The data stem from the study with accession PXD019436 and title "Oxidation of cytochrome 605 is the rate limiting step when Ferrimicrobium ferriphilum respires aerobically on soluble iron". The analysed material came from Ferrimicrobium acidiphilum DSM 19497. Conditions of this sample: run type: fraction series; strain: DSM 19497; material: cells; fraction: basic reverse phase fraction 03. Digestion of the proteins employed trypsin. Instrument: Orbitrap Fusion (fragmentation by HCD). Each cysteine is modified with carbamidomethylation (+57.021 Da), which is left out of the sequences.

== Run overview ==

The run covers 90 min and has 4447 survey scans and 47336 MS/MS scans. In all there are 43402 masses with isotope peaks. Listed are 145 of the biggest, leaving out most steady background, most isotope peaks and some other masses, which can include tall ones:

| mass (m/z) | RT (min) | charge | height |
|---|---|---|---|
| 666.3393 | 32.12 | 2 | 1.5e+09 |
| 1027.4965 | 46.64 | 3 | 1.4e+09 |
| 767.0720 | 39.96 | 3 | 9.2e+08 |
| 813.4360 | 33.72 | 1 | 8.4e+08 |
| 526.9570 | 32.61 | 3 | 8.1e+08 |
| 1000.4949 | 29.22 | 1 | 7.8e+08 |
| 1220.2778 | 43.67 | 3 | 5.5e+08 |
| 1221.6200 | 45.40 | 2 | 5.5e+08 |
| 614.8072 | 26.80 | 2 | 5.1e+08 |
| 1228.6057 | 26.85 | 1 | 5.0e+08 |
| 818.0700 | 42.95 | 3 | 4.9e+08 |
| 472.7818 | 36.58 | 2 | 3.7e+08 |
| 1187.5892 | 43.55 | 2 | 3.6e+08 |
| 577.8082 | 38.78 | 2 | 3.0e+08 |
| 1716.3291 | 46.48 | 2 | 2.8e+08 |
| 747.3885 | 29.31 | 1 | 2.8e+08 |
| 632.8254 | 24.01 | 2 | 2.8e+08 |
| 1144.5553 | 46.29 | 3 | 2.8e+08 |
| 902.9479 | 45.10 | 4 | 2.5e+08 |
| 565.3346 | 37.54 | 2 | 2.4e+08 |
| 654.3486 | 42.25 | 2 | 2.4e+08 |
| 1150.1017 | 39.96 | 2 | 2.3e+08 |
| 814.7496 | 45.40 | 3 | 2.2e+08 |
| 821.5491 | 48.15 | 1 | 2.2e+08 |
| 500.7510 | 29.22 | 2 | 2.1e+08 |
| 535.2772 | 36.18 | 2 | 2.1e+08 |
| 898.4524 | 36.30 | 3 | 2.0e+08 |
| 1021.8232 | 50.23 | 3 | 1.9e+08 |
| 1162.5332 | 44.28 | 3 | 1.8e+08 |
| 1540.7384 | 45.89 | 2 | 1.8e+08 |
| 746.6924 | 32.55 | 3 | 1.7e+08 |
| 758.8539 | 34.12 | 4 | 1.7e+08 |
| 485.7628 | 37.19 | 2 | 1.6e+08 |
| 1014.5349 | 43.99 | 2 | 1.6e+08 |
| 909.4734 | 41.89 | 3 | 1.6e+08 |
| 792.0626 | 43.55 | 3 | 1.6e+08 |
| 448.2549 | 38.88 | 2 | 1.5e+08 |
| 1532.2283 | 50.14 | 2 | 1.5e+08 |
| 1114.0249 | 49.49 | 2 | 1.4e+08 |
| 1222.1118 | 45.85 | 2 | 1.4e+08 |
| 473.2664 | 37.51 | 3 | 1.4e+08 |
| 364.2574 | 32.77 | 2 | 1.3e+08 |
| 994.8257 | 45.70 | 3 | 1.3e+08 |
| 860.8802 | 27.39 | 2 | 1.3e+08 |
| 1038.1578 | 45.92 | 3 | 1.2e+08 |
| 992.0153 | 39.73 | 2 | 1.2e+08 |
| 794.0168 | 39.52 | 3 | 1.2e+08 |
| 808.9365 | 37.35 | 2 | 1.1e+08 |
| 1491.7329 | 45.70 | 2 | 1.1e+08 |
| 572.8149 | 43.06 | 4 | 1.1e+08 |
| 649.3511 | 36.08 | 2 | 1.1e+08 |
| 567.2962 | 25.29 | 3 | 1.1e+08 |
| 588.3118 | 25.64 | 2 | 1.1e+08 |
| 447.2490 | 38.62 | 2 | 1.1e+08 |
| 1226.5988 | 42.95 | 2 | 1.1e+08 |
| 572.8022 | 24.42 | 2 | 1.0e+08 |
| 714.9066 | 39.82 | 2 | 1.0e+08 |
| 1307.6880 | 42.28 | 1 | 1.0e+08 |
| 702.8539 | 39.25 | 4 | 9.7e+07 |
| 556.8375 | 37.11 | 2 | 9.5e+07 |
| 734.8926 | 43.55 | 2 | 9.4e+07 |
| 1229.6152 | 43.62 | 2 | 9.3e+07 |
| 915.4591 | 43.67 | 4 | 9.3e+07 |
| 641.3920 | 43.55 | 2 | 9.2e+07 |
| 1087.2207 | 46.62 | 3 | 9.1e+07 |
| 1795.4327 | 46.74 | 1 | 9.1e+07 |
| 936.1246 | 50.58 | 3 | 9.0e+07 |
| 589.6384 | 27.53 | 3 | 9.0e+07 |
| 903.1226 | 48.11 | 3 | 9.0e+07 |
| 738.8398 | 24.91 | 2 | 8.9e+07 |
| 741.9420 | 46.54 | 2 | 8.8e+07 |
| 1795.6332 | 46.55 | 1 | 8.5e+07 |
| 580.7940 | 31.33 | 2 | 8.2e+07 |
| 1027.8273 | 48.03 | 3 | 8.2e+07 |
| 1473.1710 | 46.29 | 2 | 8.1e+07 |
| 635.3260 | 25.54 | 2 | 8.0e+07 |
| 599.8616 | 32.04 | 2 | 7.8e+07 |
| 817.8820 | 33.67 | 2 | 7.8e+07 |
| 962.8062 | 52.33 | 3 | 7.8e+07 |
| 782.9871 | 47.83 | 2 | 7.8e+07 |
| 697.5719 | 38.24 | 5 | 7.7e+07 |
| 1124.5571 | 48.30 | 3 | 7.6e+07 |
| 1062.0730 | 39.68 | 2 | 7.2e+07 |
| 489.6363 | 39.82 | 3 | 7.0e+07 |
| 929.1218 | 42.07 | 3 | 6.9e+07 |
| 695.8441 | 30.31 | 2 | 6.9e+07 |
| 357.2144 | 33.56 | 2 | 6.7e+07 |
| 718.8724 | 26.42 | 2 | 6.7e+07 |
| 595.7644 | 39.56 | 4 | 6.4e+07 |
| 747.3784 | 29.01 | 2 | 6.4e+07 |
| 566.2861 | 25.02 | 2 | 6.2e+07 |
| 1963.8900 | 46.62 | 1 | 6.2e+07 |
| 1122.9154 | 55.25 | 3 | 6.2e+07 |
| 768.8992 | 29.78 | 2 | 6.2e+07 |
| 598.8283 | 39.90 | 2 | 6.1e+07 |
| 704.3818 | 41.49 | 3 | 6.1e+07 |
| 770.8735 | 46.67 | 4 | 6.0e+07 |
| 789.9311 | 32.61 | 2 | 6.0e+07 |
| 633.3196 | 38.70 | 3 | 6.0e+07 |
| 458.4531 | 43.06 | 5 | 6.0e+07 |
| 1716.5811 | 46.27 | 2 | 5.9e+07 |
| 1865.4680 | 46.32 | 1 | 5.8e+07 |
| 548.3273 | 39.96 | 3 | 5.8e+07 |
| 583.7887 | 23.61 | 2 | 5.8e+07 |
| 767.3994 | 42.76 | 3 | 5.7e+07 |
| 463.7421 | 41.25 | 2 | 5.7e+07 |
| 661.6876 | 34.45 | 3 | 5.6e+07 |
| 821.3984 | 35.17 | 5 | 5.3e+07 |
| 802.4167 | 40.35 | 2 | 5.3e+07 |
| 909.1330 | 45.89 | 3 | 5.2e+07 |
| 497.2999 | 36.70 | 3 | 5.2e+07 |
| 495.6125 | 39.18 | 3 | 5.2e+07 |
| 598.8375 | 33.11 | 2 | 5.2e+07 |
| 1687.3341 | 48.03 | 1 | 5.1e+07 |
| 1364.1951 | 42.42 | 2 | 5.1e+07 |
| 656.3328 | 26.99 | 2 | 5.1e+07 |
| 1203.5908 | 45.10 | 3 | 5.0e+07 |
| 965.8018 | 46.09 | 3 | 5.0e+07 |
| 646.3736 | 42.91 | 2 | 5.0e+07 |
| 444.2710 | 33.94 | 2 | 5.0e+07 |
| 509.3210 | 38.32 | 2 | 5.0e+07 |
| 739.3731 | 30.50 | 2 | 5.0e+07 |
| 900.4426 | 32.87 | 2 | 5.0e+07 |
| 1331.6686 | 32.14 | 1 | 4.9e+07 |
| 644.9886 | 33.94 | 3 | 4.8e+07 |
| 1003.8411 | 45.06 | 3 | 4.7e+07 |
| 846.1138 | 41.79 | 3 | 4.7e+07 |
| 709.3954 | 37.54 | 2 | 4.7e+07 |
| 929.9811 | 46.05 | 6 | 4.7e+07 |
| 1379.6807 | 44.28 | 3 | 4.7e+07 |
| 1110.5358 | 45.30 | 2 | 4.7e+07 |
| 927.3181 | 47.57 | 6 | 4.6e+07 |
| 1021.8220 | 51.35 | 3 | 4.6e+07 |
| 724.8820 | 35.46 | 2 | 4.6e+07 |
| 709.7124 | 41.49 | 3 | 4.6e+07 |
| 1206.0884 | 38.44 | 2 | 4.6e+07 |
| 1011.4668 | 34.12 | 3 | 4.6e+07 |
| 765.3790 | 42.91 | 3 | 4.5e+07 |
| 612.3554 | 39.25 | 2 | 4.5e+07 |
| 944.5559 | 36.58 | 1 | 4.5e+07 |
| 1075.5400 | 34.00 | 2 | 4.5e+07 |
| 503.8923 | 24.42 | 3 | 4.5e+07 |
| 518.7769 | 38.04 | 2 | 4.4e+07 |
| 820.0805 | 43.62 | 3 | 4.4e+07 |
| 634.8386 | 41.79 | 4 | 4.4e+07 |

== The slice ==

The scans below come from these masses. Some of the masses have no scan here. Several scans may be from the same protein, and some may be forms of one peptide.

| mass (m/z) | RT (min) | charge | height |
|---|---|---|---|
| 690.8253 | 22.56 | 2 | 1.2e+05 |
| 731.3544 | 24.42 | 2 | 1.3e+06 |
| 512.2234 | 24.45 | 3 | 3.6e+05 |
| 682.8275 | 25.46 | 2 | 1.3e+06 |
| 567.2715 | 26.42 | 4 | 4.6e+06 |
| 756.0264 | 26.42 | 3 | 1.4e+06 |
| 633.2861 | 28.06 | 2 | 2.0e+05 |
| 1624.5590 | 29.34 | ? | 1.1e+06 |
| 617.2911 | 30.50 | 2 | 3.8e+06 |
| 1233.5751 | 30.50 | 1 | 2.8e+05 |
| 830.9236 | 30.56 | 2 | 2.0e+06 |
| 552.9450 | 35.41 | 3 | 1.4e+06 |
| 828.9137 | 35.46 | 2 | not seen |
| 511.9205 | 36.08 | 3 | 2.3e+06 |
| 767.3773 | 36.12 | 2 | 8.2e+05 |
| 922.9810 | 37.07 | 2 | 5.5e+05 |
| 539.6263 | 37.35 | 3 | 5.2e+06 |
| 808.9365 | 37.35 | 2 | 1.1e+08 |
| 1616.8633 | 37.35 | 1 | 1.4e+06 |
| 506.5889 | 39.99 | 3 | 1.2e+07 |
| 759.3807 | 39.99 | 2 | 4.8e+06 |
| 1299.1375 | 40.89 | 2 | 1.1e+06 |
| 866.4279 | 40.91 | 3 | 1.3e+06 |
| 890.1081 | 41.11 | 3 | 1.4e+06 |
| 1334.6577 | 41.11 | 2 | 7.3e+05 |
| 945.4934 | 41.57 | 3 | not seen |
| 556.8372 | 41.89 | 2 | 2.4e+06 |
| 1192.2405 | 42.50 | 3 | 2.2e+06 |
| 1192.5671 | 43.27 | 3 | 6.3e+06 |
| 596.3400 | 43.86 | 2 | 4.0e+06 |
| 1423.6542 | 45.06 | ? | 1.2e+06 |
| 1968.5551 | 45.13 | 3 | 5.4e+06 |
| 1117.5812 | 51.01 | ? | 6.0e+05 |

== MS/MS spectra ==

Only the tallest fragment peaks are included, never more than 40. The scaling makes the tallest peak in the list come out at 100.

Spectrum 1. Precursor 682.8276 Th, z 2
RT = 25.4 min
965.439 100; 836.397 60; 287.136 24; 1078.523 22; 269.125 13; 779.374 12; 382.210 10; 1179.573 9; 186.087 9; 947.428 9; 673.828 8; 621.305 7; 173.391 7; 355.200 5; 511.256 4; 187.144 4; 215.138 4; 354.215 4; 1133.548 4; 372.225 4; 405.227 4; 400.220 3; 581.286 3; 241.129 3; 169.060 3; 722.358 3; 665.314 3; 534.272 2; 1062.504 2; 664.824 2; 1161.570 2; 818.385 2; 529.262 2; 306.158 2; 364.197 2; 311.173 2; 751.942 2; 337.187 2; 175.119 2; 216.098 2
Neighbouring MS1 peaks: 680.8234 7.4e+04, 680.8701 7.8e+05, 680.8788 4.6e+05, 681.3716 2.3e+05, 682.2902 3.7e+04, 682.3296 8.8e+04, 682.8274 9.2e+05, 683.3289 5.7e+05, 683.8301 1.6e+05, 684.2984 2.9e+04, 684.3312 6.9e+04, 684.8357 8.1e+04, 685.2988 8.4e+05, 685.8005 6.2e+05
ID: ANTIEGGTSEVMR (99%)
Labelled peaks: 169.06 -> b2-NH3 | 175.12 -> y1 | 186.09 -> b2 | 187.14 -> int TI-CO | 215.14 -> int TI | 216.10 -> int NT | 269.13 -> b3-H2O | 287.14 -> b3 | 306.16 -> y2 | 372.23 -> a4 | 382.21 -> b4-H2O | 400.22 -> b4 | 405.23 -> y3 | 511.26 -> b5-H2O | 529.26 -> b5 | 534.27 -> y4 | 581.29 -> y11-H2O^2+ | 621.31 -> y5 | 673.83 -> precursor-H2O^2+ | 722.36 -> y6 | 779.37 -> y7 | 818.39 -> y8-H2O | 836.40 -> y8 | 947.43 -> y9-H2O | 965.44 -> y9 | 1078.52 -> y10 | 1161.57 -> y11-H2O | 1179.57 -> y11

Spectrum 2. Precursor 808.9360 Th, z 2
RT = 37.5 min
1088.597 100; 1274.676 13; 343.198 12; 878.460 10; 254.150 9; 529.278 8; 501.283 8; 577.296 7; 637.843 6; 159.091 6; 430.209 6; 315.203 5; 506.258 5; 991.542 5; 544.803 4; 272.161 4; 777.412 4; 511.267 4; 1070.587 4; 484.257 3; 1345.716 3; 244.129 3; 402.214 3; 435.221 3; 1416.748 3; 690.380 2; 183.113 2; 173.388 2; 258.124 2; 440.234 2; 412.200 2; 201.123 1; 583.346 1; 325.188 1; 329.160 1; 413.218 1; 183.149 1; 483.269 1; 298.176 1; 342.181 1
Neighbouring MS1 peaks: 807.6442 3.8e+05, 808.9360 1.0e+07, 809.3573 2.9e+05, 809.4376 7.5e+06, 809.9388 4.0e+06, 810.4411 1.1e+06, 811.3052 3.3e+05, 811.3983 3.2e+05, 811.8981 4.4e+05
ID: VTAAWPITSIAAGSSGK (99%)
Labelled peaks: 159.09 -> imm. W | 183.11 -> b2-H2O | 201.12 -> b2 | 244.13 -> int TAA | 254.15 -> b3-H2O | 258.12 -> int AW | 272.16 -> b3 | 315.20 -> a4 | 325.19 -> b4-H2O | 329.16 -> int AAW | 343.20 -> b4 | 430.21 -> int TAAW | 435.22 -> y5 | 501.28 -> a5 | 506.26 -> y6 | 511.27 -> b5-H2O | 529.28 -> b5 | 544.80 -> y12^2+ | 577.30 -> y7 | 583.35 -> int PITSIA | 637.84 -> y13^2+ | 690.38 -> y8 | 777.41 -> y9 | 878.46 -> y10 | 991.54 -> y11 | 1070.59 -> y12-H2O | 1088.60 -> y12 | 1274.68 -> y13 | 1345.72 -> y14 | 1416.75 -> y15

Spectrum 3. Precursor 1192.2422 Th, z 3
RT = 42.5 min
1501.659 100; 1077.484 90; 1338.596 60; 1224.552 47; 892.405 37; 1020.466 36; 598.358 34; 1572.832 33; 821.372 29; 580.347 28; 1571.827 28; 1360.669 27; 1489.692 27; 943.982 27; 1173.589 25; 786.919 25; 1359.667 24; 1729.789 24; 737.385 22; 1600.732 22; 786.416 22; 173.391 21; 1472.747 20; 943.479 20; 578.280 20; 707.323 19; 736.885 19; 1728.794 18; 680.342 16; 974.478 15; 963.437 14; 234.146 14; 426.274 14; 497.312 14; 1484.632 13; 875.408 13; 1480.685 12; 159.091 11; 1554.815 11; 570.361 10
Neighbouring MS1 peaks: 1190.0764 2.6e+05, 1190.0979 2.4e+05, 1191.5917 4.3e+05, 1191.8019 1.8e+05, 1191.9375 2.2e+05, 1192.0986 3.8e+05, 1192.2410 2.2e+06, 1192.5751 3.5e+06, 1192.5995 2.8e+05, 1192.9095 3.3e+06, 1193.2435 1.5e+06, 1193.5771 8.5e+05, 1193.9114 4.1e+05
ID: IVGGVATPSGNGYWLVSSTGAVYNFGGAANEGDTASK (99%)
Labelled peaks: 159.09 -> imm. W | 234.15 -> y2 | 426.27 -> b5 | 497.31 -> b6 | 570.36 -> a7 | 578.28 -> y6 | 580.35 -> b7-H2O | 598.36 -> b7 | 707.32 -> y7 | 821.37 -> y8 | 892.41 -> y9 | 963.44 -> y10 | 1020.47 -> y11 | 1077.48 -> y12 | 1173.59 -> b13 | 1224.55 -> y13 | 1338.60 -> y14 | 1359.67 -> b14 | 1360.67 -> b14 M+1 | 1472.75 -> b15 | 1480.69 -> y30-NH3^2+ | 1484.63 -> y15-NH3 | 1501.66 -> y15 | 1571.83 -> b16 | 1572.83 -> b16 M+1 | 1600.73 -> y16 | 1728.79 -> y18 | 1729.79 -> y18 M+1

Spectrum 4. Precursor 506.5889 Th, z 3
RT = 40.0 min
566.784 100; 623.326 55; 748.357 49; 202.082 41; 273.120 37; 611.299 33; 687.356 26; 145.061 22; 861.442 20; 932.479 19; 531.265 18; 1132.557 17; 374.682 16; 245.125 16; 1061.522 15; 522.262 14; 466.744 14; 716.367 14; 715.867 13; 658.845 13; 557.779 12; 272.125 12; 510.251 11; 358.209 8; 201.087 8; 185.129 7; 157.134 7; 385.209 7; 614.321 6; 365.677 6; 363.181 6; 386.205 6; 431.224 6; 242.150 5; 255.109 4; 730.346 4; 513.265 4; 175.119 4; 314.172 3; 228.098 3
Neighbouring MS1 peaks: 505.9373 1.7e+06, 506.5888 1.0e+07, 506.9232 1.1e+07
ID: SGGAIAEALHTFGMR (99%)
Labelled peaks: 145.06 -> b2 | 157.13 -> int AI-CO | 175.12 -> y1 | 185.13 -> int AI | 201.09 -> int AE | 202.08 -> b3 | 242.15 -> int GAI | 245.13 -> a4 | 255.11 -> b4-H2O | 272.13 -> int AEA | 273.12 -> b4 | 314.17 -> int IAE | 358.21 -> a5 | 363.18 -> y3 | 365.68 -> y6-H2O^2+ | 374.68 -> y6^2+ | 385.21 -> int AIAE | 386.21 -> b5 | 431.22 -> y7^2+ | 466.74 -> y8^2+ | 510.25 -> y4 | 522.26 -> y9-H2O^2+ | 531.27 -> y9^2+ | 557.78 -> y10-H2O^2+ | 566.78 -> y10^2+ | 611.30 -> y5 | 614.32 -> y11-H2O^2+ | 623.33 -> y11^2+ | 658.85 -> y12^2+ | 687.36 -> y13^2+ | 715.87 -> y14^2+ | 716.37 -> y14^2+ M+1 | 730.35 -> y6-H2O | 748.36 -> y6 | 861.44 -> y7 | 932.48 -> y8 | 1061.52 -> y9 | 1132.56 -> y10

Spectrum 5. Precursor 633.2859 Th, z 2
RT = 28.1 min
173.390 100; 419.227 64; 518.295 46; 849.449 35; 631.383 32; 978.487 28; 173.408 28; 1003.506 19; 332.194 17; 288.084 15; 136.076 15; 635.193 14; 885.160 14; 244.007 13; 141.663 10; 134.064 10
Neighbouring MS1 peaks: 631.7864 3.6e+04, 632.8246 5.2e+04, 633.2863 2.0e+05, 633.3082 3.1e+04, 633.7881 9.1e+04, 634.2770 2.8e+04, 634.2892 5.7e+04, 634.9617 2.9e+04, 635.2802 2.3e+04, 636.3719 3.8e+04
ID: DGDEW[+31.9898]IVSGQK (90%)
Labelled peaks: 288.08 -> b3 | 332.19 -> y3 | 419.23 -> y4 | 518.30 -> y5 | 631.38 -> y6 | 635.19 -> b5 | 849.45 -> y7 | 978.49 -> y8

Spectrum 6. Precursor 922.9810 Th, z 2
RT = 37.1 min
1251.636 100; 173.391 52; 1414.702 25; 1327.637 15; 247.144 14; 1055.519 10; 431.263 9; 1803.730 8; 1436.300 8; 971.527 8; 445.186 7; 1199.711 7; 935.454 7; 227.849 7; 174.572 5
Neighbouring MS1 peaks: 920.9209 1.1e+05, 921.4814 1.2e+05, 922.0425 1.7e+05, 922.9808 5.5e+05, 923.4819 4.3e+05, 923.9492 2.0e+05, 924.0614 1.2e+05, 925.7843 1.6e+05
ID: VFIAYPVTTTQSFNTR (90%)
Labelled peaks: 247.14 -> b2 | 431.26 -> b4 | 1055.52 -> y9 | 1251.64 -> y11 | 1414.70 -> y12

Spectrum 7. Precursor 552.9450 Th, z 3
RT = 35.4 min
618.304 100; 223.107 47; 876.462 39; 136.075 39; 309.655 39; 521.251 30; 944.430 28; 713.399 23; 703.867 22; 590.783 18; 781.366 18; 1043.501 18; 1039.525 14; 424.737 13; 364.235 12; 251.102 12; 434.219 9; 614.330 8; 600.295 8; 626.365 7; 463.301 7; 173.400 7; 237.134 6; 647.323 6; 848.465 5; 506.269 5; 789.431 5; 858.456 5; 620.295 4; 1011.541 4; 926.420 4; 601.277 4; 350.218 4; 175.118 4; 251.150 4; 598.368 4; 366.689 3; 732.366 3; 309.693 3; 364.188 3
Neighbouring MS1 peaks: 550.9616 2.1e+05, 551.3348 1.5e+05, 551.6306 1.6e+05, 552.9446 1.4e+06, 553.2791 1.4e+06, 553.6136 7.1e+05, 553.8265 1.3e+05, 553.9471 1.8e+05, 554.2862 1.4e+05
ID: SYLLHVYYPSMQR (99%)
Labelled peaks: 136.08 -> imm. Y | 175.12 -> y1 | 223.11 -> a2 | 237.13 -> int HV | 251.10 -> b2 | 251.15 -> int LH | 309.66 -> y5^2+ | 350.22 -> int LHV | 364.19 -> b3 | 364.24 -> int LLH | 434.22 -> y3 | 463.30 -> int LLHV | 521.25 -> y4 | 590.78 -> y9^2+ | 600.30 -> y5-H2O | 601.28 -> y5-NH3 | 614.33 -> b5 | 618.30 -> y5 | 647.32 -> y10^2+ | 703.87 -> y11^2+ | 713.40 -> b6 | 781.37 -> y6 | 848.47 -> a7 | 858.46 -> b7-H2O | 876.46 -> b7 | 926.42 -> y7-H2O | 944.43 -> y7 | 1039.53 -> b8 | 1043.50 -> y8

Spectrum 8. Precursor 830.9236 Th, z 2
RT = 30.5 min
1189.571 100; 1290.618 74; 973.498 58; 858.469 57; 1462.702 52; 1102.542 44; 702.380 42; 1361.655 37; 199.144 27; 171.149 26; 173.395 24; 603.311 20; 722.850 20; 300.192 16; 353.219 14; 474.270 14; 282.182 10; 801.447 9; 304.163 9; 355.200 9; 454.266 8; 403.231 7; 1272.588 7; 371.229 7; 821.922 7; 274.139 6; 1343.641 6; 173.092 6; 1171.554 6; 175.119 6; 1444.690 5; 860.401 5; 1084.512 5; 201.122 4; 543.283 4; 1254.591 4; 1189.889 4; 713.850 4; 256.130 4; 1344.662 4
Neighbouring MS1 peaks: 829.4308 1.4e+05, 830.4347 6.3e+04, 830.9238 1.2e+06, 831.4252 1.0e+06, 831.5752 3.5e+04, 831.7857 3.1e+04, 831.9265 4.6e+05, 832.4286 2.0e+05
ID: VVTATSEDGVVEAVER (99%)
Labelled peaks: 171.15 -> a2 | 173.09 -> int TA | 175.12 -> y1 | 199.14 -> b2 | 201.12 -> int VT | 256.13 -> int TAT-H2O | 274.14 -> int TAT | 282.18 -> b3-H2O | 300.19 -> b3 | 304.16 -> y2 | 353.22 -> b4-H2O | 371.23 -> b4 | 403.23 -> y3 | 454.27 -> b5-H2O | 474.27 -> y4 | 603.31 -> y5 | 702.38 -> y6 | 722.85 -> y14-H2O^2+ | 801.45 -> y7 | 821.92 -> precursor-H2O^2+ | 858.47 -> y8 | 860.40 -> b9 | 973.50 -> y9 | 1102.54 -> y10 | 1171.55 -> y11-H2O | 1189.57 -> y11 | 1290.62 -> y12 | 1343.64 -> y13-H2O | 1361.66 -> y13 | 1444.69 -> y14-H2O | 1462.70 -> y14

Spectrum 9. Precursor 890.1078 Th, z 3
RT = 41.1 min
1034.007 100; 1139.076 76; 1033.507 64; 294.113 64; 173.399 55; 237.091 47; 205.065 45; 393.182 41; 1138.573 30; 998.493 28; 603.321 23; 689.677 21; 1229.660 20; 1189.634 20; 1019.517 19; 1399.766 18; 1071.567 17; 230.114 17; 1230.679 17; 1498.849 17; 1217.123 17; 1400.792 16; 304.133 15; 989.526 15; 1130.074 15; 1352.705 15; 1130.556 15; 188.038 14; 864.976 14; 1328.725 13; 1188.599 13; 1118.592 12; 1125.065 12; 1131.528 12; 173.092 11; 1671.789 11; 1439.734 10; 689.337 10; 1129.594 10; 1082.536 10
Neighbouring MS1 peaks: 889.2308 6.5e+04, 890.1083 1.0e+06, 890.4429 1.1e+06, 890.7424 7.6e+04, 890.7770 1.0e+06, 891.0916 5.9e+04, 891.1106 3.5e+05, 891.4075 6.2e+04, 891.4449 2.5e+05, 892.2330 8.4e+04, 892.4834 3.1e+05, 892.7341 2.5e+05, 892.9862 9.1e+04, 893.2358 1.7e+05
ID: FAGSTYSYGITGLSGAHPLNAPIVGM[+15.9949]A (60%)
Labelled peaks: 173.09 -> y2-CH4SO | 230.11 -> y3-CH4SO | 237.09 -> y2 | 294.11 -> y3 | 304.13 -> int VGM[+15.9949] | 393.18 -> y4 | 603.32 -> y6 | 1033.51 -> b21^2+ | 1034.01 -> b21^2+ M+1 | 1138.57 -> b23^2+ | 1139.08 -> b23^2+ M+1 | 1399.77 -> y15-CH4SO

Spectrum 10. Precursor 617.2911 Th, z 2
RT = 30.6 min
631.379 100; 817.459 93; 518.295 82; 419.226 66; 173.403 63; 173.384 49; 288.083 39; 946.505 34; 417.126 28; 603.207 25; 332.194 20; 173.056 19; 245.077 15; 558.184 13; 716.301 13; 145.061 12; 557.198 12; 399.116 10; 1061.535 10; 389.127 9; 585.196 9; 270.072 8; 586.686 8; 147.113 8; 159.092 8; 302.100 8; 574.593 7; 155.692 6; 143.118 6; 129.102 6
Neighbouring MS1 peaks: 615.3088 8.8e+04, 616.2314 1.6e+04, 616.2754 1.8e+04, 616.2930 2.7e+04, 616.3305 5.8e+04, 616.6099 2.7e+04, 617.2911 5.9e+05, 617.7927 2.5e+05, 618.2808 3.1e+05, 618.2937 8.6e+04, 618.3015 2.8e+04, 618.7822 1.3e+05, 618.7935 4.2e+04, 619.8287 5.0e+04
Compared with scan 5, the neutral mass is about 31.99 Da lighter. The peaks in common include that scan's b3, y3, y4, y5 and y6. Shifted by that mass: scan 5's b5 to 603.21, y7 to 817.46, y8 to 946.51.
ID: DGDEWIVSGQK (99%)
Labelled peaks: 129.10 -> y1-H2O | 145.06 -> a2 | 147.11 -> y1 | 159.09 -> imm. W | 173.06 -> b2 | 245.08 -> int DE | 270.07 -> b3-H2O | 288.08 -> b3 | 302.10 -> int GDE | 332.19 -> y3 | 399.12 -> b4-H2O | 417.13 -> b4 | 419.23 -> y4 | 518.30 -> y5 | 585.20 -> b5-H2O | 603.21 -> b5 | 631.38 -> y6 | 817.46 -> y7 | 946.51 -> y8 | 1061.54 -> y9

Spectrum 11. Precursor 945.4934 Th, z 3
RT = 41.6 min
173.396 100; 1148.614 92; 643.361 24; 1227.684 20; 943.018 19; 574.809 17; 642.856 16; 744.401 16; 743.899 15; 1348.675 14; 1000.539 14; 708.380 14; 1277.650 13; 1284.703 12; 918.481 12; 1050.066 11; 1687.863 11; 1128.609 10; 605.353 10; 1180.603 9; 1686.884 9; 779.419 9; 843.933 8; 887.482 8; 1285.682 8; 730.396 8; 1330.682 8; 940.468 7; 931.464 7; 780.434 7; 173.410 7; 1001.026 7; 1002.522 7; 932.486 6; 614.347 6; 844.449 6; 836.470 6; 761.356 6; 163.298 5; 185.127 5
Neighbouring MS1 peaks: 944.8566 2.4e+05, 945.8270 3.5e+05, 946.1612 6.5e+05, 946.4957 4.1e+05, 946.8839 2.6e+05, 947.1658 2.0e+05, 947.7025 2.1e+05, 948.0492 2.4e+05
ID: GLSGAHPLNAPIVGMAAEPGGTGYWLVAK (90%)
Labelled peaks: 574.81 -> y11^2+ | 614.35 -> b13^2+ | 642.86 -> b14^2+ | 643.36 -> b14^2+ M+1 | 708.38 -> b15^2+ | 743.90 -> b16^2+ | 744.40 -> b16^2+ M+1 | 779.42 -> b17^2+ | 836.47 -> y7 | 843.93 -> b18^2+ | 918.48 -> b10 | 940.47 -> b21-H2O^2+ | 1128.61 -> b12 | 1148.61 -> y11 | 1227.68 -> b13 | 1277.65 -> y12 | 1284.70 -> b14 | 1330.68 -> y13-H2O | 1348.68 -> y13 | 1686.88 -> b18

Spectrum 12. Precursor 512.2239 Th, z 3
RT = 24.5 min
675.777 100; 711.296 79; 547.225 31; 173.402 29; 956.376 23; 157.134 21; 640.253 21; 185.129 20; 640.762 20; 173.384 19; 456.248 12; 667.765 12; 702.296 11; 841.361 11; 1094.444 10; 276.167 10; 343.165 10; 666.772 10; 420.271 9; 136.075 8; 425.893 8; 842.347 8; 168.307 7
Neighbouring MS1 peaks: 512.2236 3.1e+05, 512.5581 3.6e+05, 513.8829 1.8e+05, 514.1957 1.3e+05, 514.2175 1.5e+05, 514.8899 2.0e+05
ID: LAAGEHDDW[+15.9949]EGYR (65%)
Labelled peaks: 136.08 -> imm. Y | 157.13 -> a2 | 185.13 -> b2 | 547.23 -> y8^2+ | 640.25 -> y10^2+ | 666.77 -> y11-H2O^2+ | 675.78 -> y11^2+ | 702.30 -> y12-H2O^2+ | 711.30 -> y12^2+ | 841.36 -> y6 | 956.38 -> y7

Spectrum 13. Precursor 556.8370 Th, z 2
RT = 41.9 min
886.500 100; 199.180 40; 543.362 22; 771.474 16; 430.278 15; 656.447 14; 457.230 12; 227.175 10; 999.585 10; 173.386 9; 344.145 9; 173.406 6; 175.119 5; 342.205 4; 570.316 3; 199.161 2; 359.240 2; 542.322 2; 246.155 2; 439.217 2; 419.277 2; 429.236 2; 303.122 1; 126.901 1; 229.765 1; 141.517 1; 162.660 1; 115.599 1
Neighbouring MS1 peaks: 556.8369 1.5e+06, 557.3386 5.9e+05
ID: LIN[+0.9840]DLIALAR (99%)
Labelled peaks: 175.12 -> y1 | 199.18 -> a2 | 227.18 -> b2 | 246.16 -> y2 | 342.21 -> b3 | 344.15 -> int IN[+0.9840]D | 359.24 -> y3 | 429.24 -> a4 | 430.28 -> y4 | 439.22 -> b4-H2O | 457.23 -> b4 | 542.32 -> a5 | 543.36 -> y5 | 570.32 -> b5 | 656.45 -> y6 | 771.47 -> y7 | 886.50 -> y8 | 999.59 -> y9

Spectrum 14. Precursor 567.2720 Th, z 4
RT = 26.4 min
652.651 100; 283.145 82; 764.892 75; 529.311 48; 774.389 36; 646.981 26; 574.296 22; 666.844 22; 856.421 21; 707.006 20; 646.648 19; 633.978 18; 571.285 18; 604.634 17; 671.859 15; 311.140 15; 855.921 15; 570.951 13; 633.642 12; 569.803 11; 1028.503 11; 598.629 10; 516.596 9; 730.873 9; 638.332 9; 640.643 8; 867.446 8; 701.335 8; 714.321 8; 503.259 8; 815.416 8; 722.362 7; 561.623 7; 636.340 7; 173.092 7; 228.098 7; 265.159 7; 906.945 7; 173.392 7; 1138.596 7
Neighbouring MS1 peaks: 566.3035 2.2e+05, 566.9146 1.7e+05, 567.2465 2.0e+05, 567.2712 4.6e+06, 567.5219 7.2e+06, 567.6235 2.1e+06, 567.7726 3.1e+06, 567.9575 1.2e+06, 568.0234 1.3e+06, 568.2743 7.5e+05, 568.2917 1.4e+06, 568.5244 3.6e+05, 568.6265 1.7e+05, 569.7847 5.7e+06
ID: FYGSTYSQGHTGLGGSHPISGR (99%)
Labelled peaks: 265.16 -> y5^2+ | 283.15 -> a2 | 311.14 -> b2 | 516.60 -> y16^3+ | 529.31 -> y5 | 569.80 -> y12^2+ | 570.95 -> y17^3+ | 571.29 -> y17^3+ M+1 | 604.63 -> y18^3+ | 633.64 -> y19^3+ | 633.98 -> y19^3+ M+1 | 638.33 -> y13^2+ | 652.65 -> y20^3+ | 666.84 -> y14^2+ | 707.01 -> y21^3+ | 722.36 -> y15-NH3^2+ | 730.87 -> y15^2+ | 774.39 -> y16^2+ | 855.92 -> y17^2+ | 856.42 -> y17^2+ M+1 | 867.45 -> y9 | 1138.60 -> y12

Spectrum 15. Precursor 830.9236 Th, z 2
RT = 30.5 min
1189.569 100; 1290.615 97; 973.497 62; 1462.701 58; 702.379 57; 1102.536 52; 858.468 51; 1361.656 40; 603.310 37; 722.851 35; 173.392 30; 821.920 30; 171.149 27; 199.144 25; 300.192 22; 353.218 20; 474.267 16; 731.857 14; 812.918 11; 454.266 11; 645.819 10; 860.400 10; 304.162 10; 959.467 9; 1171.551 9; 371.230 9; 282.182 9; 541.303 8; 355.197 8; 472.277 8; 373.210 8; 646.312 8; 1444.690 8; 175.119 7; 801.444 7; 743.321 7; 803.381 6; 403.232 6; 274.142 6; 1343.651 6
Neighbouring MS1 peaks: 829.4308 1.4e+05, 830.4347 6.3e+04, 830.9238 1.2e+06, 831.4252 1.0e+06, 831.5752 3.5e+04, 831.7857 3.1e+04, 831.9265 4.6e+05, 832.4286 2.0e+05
Same precursor as scan 8 and at about the same time. Recurring here: that scan's y7, y8, y9, y10, y11, y12, y13 and y14.
ID: VVTATSEDGVVEAVER (99%)
Labelled peaks: 171.15 -> a2 | 175.12 -> y1 | 199.14 -> b2 | 274.14 -> int TAT | 282.18 -> b3-H2O | 300.19 -> b3 | 304.16 -> y2 | 353.22 -> b4-H2O | 371.23 -> b4 | 373.21 -> int VTAT | 403.23 -> y3 | 454.27 -> b5-H2O | 472.28 -> b5 | 474.27 -> y4 | 541.30 -> b6-H2O | 603.31 -> y5 | 645.82 -> y12^2+ | 702.38 -> y6 | 722.85 -> y14-H2O^2+ | 731.86 -> y14^2+ | 801.44 -> y7 | 803.38 -> b8 | 821.92 -> precursor-H2O^2+ | 858.47 -> y8 | 860.40 -> b9 | 959.47 -> b10 | 973.50 -> y9 | 1102.54 -> y10 | 1171.55 -> y11-H2O | 1189.57 -> y11 | 1290.62 -> y12 | 1343.65 -> y13-H2O | 1361.66 -> y13 | 1444.69 -> y14-H2O | 1462.70 -> y14

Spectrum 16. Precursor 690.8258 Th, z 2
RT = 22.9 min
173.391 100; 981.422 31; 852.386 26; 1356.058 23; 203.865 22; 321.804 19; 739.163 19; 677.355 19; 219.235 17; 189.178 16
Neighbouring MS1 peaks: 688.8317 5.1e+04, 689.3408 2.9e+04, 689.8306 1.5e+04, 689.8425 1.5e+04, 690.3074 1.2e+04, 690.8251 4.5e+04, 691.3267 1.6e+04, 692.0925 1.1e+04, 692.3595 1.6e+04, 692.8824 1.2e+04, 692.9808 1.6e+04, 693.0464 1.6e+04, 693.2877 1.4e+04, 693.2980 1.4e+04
ID: ANTIEGGTSEVM[+15.9949]R (60%)
Labelled peaks: 852.39 -> y8 | 981.42 -> y9

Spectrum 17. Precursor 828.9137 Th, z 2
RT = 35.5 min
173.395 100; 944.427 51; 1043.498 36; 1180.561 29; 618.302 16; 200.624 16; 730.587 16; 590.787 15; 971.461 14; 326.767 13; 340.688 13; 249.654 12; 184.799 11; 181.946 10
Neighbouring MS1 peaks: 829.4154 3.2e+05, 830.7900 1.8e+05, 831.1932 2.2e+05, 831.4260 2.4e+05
The same neutral mass as scan 7, in a different charge state and at about the same time. Recurring here: that scan's y5, y7, y8 and y9^2+.
ID: SYLLHVYYPSMQR (90%)
Labelled peaks: 590.79 -> y9^2+ | 618.30 -> y5 | 944.43 -> y7 | 1043.50 -> y8 | 1180.56 -> y9

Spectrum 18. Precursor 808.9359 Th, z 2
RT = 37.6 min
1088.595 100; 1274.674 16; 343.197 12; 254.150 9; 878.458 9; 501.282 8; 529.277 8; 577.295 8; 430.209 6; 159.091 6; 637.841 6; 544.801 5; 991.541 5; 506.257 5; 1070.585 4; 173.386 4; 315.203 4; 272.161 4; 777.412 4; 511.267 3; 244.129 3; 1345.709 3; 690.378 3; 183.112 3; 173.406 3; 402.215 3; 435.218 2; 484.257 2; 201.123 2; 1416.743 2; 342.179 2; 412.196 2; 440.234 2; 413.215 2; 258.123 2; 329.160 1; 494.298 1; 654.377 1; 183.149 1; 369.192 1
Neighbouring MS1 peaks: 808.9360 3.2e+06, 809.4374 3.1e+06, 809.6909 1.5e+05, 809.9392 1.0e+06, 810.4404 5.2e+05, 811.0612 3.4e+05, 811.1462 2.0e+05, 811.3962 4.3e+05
Same precursor as scan 2 and at about the same time. The peaks in common include scan 2's y10, y11, y12, y12^2+, y13, y13^2+, y14 and y15.
ID: VTAAWPITSIAAGSSGK (99%)
Labelled peaks: 159.09 -> imm. W | 183.11 -> b2-H2O | 201.12 -> b2 | 244.13 -> int TAA | 254.15 -> b3-H2O | 258.12 -> int AW | 272.16 -> b3 | 315.20 -> a4 | 329.16 -> int AAW | 343.20 -> b4 | 430.21 -> int TAAW | 435.22 -> y5 | 501.28 -> a5 | 506.26 -> y6 | 511.27 -> b5-H2O | 529.28 -> b5 | 544.80 -> y12^2+ | 577.30 -> y7 | 637.84 -> y13^2+ | 690.38 -> y8 | 777.41 -> y9 | 878.46 -> y10 | 991.54 -> y11 | 1070.59 -> y12-H2O | 1088.60 -> y12 | 1274.67 -> y13 | 1345.71 -> y14 | 1416.74 -> y15

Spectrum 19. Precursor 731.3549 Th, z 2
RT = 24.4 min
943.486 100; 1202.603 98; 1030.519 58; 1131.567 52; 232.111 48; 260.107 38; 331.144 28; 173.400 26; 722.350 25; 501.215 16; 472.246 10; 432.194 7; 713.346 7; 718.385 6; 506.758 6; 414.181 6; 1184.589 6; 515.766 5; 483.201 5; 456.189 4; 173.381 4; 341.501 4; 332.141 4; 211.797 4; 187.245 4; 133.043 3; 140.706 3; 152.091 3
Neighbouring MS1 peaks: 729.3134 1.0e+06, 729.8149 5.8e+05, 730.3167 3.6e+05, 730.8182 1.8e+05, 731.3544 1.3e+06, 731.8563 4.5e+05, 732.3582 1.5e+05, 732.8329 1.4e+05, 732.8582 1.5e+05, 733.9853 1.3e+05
ID: CVATSPQTEELAR (90%)
Labelled peaks: 133.04 -> a1 | 232.11 -> a2 | 260.11 -> b2 | 331.14 -> b3 | 414.18 -> b4-H2O | 432.19 -> b4 | 472.25 -> y8^2+ | 501.22 -> b5-H2O | 506.76 -> y9-H2O^2+ | 515.77 -> y9^2+ | 722.35 -> precursor-H2O^2+ | 943.49 -> y8 | 1030.52 -> y9 | 1131.57 -> y10 | 1184.59 -> y11-H2O | 1202.60 -> y11

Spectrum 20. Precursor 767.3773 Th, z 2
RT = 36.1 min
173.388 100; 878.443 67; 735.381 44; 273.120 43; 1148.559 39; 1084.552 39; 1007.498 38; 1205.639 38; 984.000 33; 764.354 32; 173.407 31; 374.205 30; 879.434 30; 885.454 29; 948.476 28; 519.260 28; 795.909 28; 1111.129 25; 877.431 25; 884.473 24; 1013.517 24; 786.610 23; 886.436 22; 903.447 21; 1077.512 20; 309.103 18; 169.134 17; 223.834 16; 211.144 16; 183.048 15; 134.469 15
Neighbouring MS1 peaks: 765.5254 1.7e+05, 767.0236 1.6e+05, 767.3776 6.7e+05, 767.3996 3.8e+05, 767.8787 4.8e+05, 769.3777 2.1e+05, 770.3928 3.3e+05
Compared with scan 4, this peptide measures about 16.00 Da heavier. Recurring here: scan 4's b4. Shifted by that mass: scan 4's y6 to 764.35, y7 to 877.43, y8 to 948.48, y9 to 1077.51, y10 to 1148.56.
ID: SGGAIAEALHTFGM[+15.9949]R (90%)
Labelled peaks: 273.12 -> b4 | 735.38 -> precursor-CH4SO^2+ | 764.35 -> y6 | 877.43 -> y7 | 884.47 -> y8-CH4SO | 948.48 -> y8 | 1013.52 -> y9-CH4SO | 1077.51 -> y9 | 1084.55 -> y10-CH4SO | 1148.56 -> y10

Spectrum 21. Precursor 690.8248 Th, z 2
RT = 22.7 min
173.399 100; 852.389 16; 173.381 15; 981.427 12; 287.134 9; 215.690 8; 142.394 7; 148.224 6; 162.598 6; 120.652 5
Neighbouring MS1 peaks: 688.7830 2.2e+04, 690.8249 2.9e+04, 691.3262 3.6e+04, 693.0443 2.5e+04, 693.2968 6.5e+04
Against scan 1, this peptide measures about 15.99 Da heavier. Shared peaks include scan 1's b3. Moved by the same mass: scan 1's y8 to 852.39, y9 to 981.43.
ID: ANTIEGGTSEVM[+15.9949]R (90%)
Labelled peaks: 287.13 -> b3 | 852.39 -> y8 | 981.43 -> y9

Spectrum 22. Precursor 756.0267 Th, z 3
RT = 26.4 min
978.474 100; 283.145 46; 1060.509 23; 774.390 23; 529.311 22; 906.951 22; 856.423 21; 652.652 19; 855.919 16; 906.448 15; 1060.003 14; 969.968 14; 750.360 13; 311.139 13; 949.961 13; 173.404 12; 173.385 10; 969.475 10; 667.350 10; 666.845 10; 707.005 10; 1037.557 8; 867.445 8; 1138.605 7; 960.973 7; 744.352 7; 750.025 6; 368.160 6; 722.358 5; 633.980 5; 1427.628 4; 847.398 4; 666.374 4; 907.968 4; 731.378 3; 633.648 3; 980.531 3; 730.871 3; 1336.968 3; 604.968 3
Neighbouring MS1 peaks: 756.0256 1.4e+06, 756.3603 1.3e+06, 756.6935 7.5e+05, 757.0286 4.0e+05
Same neutral mass as scan 14, at another charge and at about the same time. Shared peaks include scan 14's y12, y14^2+, y15^2+, y16^2+, y17^2+, y19^3+, y20^3+ and y21^3+.
ID: FYGSTYSQGHTGLGGSHPISGR (99%)
Labelled peaks: 283.15 -> a2 | 311.14 -> b2 | 368.16 -> b3 | 529.31 -> y5 | 633.65 -> y19^3+ | 633.98 -> y19^3+ M+1 | 652.65 -> y20^3+ | 666.37 -> y6 | 666.85 -> y14^2+ | 667.35 -> y14^2+ M+1 | 707.01 -> y21^3+ | 722.36 -> y15-NH3^2+ | 730.87 -> y15^2+ | 731.38 -> y15^2+ M+1 | 750.03 -> precursor-H2O^3+ | 750.36 -> precursor-NH3^3+ | 774.39 -> y16^2+ | 847.40 -> y17-NH3^2+ | 855.92 -> y17^2+ | 856.42 -> y17^2+ M+1 | 867.45 -> y9 | 906.45 -> y18^2+ | 906.95 -> y18^2+ M+1 | 949.96 -> y19^2+ | 969.48 -> y20-H2O^2+ | 969.97 -> y20-NH3^2+ | 978.47 -> y20^2+ | 980.53 -> y10 | 1037.56 -> y11 | 1060.00 -> y21^2+ | 1060.51 -> y21^2+ M+1 | 1138.61 -> y12

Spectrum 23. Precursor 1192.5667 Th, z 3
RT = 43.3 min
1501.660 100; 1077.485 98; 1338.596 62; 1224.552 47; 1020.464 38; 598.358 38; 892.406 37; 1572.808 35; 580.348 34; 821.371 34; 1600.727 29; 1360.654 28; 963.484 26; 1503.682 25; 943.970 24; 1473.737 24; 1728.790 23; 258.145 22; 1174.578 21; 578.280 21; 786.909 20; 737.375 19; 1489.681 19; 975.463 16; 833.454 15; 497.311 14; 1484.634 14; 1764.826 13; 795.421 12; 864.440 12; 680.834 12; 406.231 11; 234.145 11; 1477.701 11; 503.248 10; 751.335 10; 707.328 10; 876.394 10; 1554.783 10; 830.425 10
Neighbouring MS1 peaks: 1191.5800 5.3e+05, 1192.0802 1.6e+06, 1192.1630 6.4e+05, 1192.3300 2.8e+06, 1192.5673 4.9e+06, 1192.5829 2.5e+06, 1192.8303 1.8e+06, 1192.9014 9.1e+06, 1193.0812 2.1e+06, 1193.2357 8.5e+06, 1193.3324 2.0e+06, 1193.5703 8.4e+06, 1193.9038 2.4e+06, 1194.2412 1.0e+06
Compared with scan 3, this peptide measures about 0.97 Da heavier. Recurring here: that scan's y9, y11, y12, y13, y14, y15, y16 and y18. Shifted by that mass: scan 3's b13 to 1174.58, b14 to 1360.65, b15 to 1473.74, b16 to 1572.81.
ID: IVGGVATPSGN[+0.9840]GYWLVSSTGAVYNFGGAANEGDTASK (90%)
Labelled peaks: 234.15 -> y2 | 406.23 -> y4 | 497.31 -> b6 | 503.25 -> y5-H2O | 578.28 -> y6 | 580.35 -> b7-H2O | 598.36 -> b7 | 707.33 -> y7 | 751.34 -> y15^2+ | 821.37 -> y8 | 892.41 -> y9 | 1020.46 -> y11 | 1077.49 -> y12 | 1174.58 -> b13 | 1224.55 -> y13 | 1338.60 -> y14 | 1360.65 -> b14 | 1473.74 -> b15 | 1484.63 -> y15-NH3 | 1489.68 -> y30^2+ | 1501.66 -> y15 | 1572.81 -> b16 | 1600.73 -> y16 | 1728.79 -> y18

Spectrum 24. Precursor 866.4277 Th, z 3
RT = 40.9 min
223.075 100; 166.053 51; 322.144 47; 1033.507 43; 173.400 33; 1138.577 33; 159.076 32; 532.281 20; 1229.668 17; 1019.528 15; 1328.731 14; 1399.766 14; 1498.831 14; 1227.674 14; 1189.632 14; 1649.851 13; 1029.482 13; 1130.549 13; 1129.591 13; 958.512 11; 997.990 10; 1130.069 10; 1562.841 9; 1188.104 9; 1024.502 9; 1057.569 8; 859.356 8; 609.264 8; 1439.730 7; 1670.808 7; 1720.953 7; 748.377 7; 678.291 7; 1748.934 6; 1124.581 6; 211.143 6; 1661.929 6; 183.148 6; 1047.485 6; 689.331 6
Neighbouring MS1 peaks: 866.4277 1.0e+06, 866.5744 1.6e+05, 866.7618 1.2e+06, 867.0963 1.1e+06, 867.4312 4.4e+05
ID: FAGSTYSYGITGLSGAHPLNAPIVGM[+15.9949] (90%)
Labelled peaks: 159.08 -> y2-CH4SO | 166.05 -> y1 | 183.15 -> int PL-CO | 211.14 -> int PL | 223.08 -> y2 | 322.14 -> y3 | 532.28 -> y5 | 609.26 -> b6-H2O | 859.36 -> b8-H2O | 997.99 -> b20^2+ | 1024.50 -> b21-H2O^2+ | 1029.48 -> b10-H2O | 1033.51 -> b21^2+ | 1047.49 -> b10 | 1130.07 -> b23-NH3^2+ | 1138.58 -> b23^2+ | 1188.10 -> b24^2+ | 1328.73 -> y14-CH4SO | 1670.81 -> b17

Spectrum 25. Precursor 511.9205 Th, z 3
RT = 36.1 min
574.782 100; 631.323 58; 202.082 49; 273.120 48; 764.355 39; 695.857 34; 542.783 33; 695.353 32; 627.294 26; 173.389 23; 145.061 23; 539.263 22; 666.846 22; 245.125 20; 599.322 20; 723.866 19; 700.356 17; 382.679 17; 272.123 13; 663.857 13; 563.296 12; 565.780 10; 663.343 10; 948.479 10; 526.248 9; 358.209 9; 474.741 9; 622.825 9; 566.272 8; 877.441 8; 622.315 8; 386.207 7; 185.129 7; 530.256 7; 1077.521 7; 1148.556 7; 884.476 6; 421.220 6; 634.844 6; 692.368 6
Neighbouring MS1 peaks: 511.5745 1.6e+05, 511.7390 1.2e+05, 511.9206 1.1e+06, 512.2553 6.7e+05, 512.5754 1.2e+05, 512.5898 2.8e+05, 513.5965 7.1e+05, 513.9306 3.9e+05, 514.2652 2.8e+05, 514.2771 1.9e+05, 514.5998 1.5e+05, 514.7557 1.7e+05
Same neutral mass as scan 20, at another charge and at about the same time. Shared peaks include scan 20's b4, y6, y7, y8, y9 and y10.
ID: SGGAIAEALHTFGM[+15.9949]R (99%)
Labelled peaks: 145.06 -> b2 | 185.13 -> int AI | 202.08 -> b3 | 245.13 -> a4 | 272.12 -> int AEA | 273.12 -> b4 | 358.21 -> a5 | 382.68 -> y6^2+ | 386.21 -> b5 | 474.74 -> y8^2+ | 526.25 -> y4 | 530.26 -> y9-H2O^2+ | 539.26 -> y9^2+ | 542.78 -> y10-CH4SO^2+ | 563.30 -> y5-CH4SO | 565.78 -> y10-H2O^2+ | 566.27 -> y10-NH3^2+ | 574.78 -> y10^2+ | 599.32 -> y11-CH4SO^2+ | 622.32 -> y11-H2O^2+ | 627.29 -> y5 | 631.32 -> y11^2+ | 634.84 -> y12-CH4SO^2+ | 666.85 -> y12^2+ | 695.35 -> y13^2+ | 695.86 -> y13^2+ M+1 | 700.36 -> y6-CH4SO | 723.87 -> y14^2+ | 764.36 -> y6 | 877.44 -> y7 | 884.48 -> y8-CH4SO | 948.48 -> y8 | 1077.52 -> y9 | 1148.56 -> y10

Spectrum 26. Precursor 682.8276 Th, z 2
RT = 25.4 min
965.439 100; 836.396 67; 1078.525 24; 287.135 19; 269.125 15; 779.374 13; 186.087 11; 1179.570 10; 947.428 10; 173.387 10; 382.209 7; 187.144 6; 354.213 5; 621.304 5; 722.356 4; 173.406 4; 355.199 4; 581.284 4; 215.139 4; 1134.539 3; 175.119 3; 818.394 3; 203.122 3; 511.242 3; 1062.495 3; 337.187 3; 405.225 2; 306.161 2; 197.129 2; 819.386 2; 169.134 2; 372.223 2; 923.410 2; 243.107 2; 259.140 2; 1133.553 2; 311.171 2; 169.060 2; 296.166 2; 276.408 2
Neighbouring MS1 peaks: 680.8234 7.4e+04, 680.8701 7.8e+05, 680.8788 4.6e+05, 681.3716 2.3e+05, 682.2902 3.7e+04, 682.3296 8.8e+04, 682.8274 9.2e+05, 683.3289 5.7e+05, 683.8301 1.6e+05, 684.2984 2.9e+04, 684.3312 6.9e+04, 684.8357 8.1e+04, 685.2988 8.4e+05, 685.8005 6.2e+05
Same precursor as scan 1 and at about the same time. The peaks in common include that scan's y3, y5, y6, y7, y8, y9, y10 and y11.
ID: ANTIEGGTSEVMR (99%)
Labelled peaks: 169.06 -> b2-NH3 | 175.12 -> y1 | 186.09 -> b2 | 187.14 -> int TI-CO | 197.13 -> int TI-H2O | 215.14 -> int TI | 259.14 -> a3 | 269.13 -> b3-H2O | 287.14 -> b3 | 306.16 -> y2 | 382.21 -> b4-H2O | 405.23 -> y3 | 581.28 -> y11-H2O^2+ | 621.30 -> y5 | 722.36 -> y6 | 779.37 -> y7 | 836.40 -> y8 | 947.43 -> y9-H2O | 965.44 -> y9 | 1078.53 -> y10 | 1179.57 -> y11

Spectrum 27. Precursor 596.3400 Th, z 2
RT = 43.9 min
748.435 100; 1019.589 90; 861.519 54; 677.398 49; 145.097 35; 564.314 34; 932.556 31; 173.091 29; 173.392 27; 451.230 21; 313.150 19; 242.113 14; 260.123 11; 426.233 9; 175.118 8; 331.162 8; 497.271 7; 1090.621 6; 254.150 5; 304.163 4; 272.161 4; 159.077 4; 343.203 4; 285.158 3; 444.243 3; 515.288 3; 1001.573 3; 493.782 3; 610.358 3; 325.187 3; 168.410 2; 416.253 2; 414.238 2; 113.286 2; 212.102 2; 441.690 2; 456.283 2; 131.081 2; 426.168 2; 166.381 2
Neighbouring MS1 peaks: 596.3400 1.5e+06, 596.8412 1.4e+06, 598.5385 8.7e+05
ID: TASALALLFQ[+0.9840]R (99%)
Labelled peaks: 131.08 -> int AS-CO | 145.10 -> a2 | 159.08 -> int AS | 173.09 -> b2 | 175.12 -> y1 | 242.11 -> b3-H2O | 254.15 -> int SAL-H2O | 260.12 -> b3 | 272.16 -> int SAL | 304.16 -> y2 | 313.15 -> b4-H2O | 331.16 -> b4 | 416.25 -> a5 | 426.23 -> b5-H2O | 444.24 -> b5 | 451.23 -> y3 | 497.27 -> b6-H2O | 515.29 -> b6 | 564.31 -> y4 | 610.36 -> b7-H2O | 677.40 -> y5 | 748.44 -> y6 | 861.52 -> y7 | 932.56 -> y8 | 1001.57 -> y9-H2O | 1019.59 -> y9 | 1090.62 -> y10

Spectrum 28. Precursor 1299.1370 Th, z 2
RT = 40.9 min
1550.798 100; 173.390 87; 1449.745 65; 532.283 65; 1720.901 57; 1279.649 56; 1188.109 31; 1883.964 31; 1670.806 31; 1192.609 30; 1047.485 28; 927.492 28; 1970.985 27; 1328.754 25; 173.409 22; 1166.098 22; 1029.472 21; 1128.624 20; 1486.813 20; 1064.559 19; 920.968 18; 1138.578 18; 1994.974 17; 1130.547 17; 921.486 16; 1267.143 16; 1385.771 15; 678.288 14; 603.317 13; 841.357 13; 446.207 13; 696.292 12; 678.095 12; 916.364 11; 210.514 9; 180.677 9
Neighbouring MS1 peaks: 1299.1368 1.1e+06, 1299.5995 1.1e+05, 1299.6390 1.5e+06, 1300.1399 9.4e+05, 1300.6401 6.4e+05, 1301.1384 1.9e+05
Same neutral mass as scan 24, at another charge and at about the same time. Recurring here: that scan's b10, b17, b23^2+, b24^2+ and y5.
ID: FAGSTYSYGITGLSGAHPLNAPIVGM[+15.9949] (99%)
Labelled peaks: 446.21 -> b5-H2O | 532.28 -> y5 | 603.32 -> y6 | 696.29 -> b7-H2O | 927.49 -> y9 | 1029.47 -> b10-H2O | 1047.49 -> b10 | 1064.56 -> y10 | 1128.62 -> y12-CH4SO | 1138.58 -> b23^2+ | 1188.11 -> b24^2+ | 1192.61 -> y12 | 1267.14 -> precursor-CH4SO^2+ | 1279.65 -> y13 | 1449.75 -> y15 | 1550.80 -> y16 | 1670.81 -> b17 | 1720.90 -> y18 | 1883.96 -> y19 | 1970.99 -> y20 | 1994.97 -> b20

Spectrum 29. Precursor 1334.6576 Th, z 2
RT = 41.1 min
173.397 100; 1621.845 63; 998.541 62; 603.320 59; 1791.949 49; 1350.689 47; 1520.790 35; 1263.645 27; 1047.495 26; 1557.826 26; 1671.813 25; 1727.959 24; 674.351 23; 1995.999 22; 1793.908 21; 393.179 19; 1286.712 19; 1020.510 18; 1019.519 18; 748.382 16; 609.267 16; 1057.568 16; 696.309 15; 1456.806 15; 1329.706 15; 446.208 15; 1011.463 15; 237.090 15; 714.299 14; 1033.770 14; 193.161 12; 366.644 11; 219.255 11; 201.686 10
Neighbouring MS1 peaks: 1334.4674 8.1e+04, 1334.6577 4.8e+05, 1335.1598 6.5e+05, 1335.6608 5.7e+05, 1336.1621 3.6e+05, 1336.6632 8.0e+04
Compared with scan 24, this peptide measures about 71.04 Da heavier. Recurring here: that scan's b10. Shifted by that mass: that scan's y1 to 237.09 (y2 here), y3 to 393.18 (y4 here), y5 to 603.32 (y6 here).
ID: FAGSTYSYGITGLSGAHPLNAPIVGM[+15.9949]A (90%)
Labelled peaks: 237.09 -> y2 | 393.18 -> y4 | 446.21 -> b5-H2O | 603.32 -> y6 | 609.27 -> b6-H2O | 674.35 -> y7 | 696.31 -> b7-H2O | 714.30 -> b7 | 998.54 -> y10 | 1047.50 -> b10 | 1263.65 -> y13 | 1350.69 -> y14 | 1520.79 -> y16 | 1621.85 -> y17 | 1727.96 -> y19-CH4SO | 1791.95 -> y19

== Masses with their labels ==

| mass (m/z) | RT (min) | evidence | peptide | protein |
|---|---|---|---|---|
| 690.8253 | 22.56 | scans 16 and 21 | ANTIEGGTSEVM[+15.9949]R | acdA2 |
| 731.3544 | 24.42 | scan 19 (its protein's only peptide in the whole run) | CVATSPQTEELAR | rpiA (rests on one peptide) |
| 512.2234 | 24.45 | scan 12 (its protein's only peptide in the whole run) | LAAGEHDDW[+15.9949]EGYR (uncertain) | Putative pyridoxine/pyridoxamine 5'-phosphate oxidase (A0A0D8FV59), if the peptide is right (rests on one peptide) |
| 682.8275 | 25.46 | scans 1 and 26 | ANTIEGGTSEVMR | acdA2 |
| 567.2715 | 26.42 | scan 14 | FYGSTYSQGHTGLGGSHPISGR | SCP domain-containing protein (A0A0D8FR53) |
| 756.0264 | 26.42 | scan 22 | FYGSTYSQGHTGLGGSHPISGR | SCP domain-containing protein (A0A0D8FR53) |
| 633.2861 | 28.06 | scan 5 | DGDEW[+31.9898]IVSGQK | acdA2 |
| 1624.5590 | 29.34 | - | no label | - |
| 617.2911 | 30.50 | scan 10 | DGDEWIVSGQK | acdA2 |
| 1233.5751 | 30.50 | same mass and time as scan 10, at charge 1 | DGDEWIVSGQK | acdA2 |
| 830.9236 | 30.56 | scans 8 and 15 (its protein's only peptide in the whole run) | VVTATSEDGVVEAVER | Putative glutamine amidotransferasec (A0A0D8FS27) (rests on one peptide) |
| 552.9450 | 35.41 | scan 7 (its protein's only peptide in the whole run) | SYLLHVYYPSMQR | Alpha/beta hydrolase family protein (A0A0D8FS68) (rests on one peptide) |
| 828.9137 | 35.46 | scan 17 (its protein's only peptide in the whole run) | SYLLHVYYPSMQR | Alpha/beta hydrolase family protein (A0A0D8FS68) (rests on one peptide) |
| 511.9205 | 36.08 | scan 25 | SGGAIAEALHTFGM[+15.9949]R | acdA2 |
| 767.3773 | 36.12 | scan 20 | SGGAIAEALHTFGM[+15.9949]R | acdA2 |
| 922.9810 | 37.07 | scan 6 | VFIAYPVTTTQSFNTR | cssS |
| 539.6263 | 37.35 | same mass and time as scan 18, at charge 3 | VTAAWPITSIAAGSSGK | SCP domain-containing protein (A0A0D8FR53) |
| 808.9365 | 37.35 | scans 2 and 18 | VTAAWPITSIAAGSSGK | SCP domain-containing protein (A0A0D8FR53) |
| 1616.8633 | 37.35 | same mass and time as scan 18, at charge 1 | VTAAWPITSIAAGSSGK | SCP domain-containing protein (A0A0D8FR53) |
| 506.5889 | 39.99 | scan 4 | SGGAIAEALHTFGMR | acdA2 |
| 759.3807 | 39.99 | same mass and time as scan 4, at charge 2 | SGGAIAEALHTFGMR | acdA2 |
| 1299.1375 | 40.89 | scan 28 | FAGSTYSYGITGLSGAHPLNAPIVGM[+15.9949] | SCP domain-containing protein (A0A0D8FR53) |
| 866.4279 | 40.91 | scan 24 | FAGSTYSYGITGLSGAHPLNAPIVGM[+15.9949] | SCP domain-containing protein (A0A0D8FR53) |
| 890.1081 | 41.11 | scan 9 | FAGSTYSYGITGLSGAHPLNAPIVGM[+15.9949]A (uncertain) | SCP domain-containing protein (A0A0D8FR53), if the peptide is right |
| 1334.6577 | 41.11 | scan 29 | FAGSTYSYGITGLSGAHPLNAPIVGM[+15.9949]A | SCP domain-containing protein (A0A0D8FR53) |
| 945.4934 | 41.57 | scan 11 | GLSGAHPLNAPIVGMAAEPGGTGYWLVAK | SCP domain-containing protein (A0A0D8FR53) |
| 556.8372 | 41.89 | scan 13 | LIN[+0.9840]DLIALAR | cssS |
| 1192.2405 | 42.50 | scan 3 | IVGGVATPSGNGYWLVSSTGAVYNFGGAANEGDTASK | SCP domain-containing protein (A0A0D8FR53) |
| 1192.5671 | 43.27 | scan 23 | IVGGVATPSGN[+0.9840]GYWLVSSTGAVYNFGGAANEGDTASK | SCP domain-containing protein (A0A0D8FR53) |
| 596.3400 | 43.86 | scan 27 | TASALALLFQ[+0.9840]R | cssS |
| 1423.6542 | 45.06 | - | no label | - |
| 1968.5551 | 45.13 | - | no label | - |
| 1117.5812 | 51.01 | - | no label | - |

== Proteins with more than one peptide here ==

- Scans 1, 4, 5, 10, 20, 21, 25 and 26: 3 peptides of Acyl-CoA dehydrogenase (acdA2, A0A0D8FYM8). These scans cover residues 133-143, 242-256 and 356-368 of its 396 residues. Scan 16 may belong here too.
- Scans 2, 3, 11, 14, 18, 22, 23, 24, 28 and 29: 6 peptides of SCP domain-containing protein (FEAC_26540, A0A0D8FR53). These scans cover residues 49-65, 95-123, 135-161 and 237-295 of its 618 residues. Scan 9 may belong here too.
- Scans 6, 13 and 27: 3 peptides of histidine kinase (cssS, A0A0D8FSL2). These scans cover residues 53-63, 124-139 and 292-301 of its 485 residues.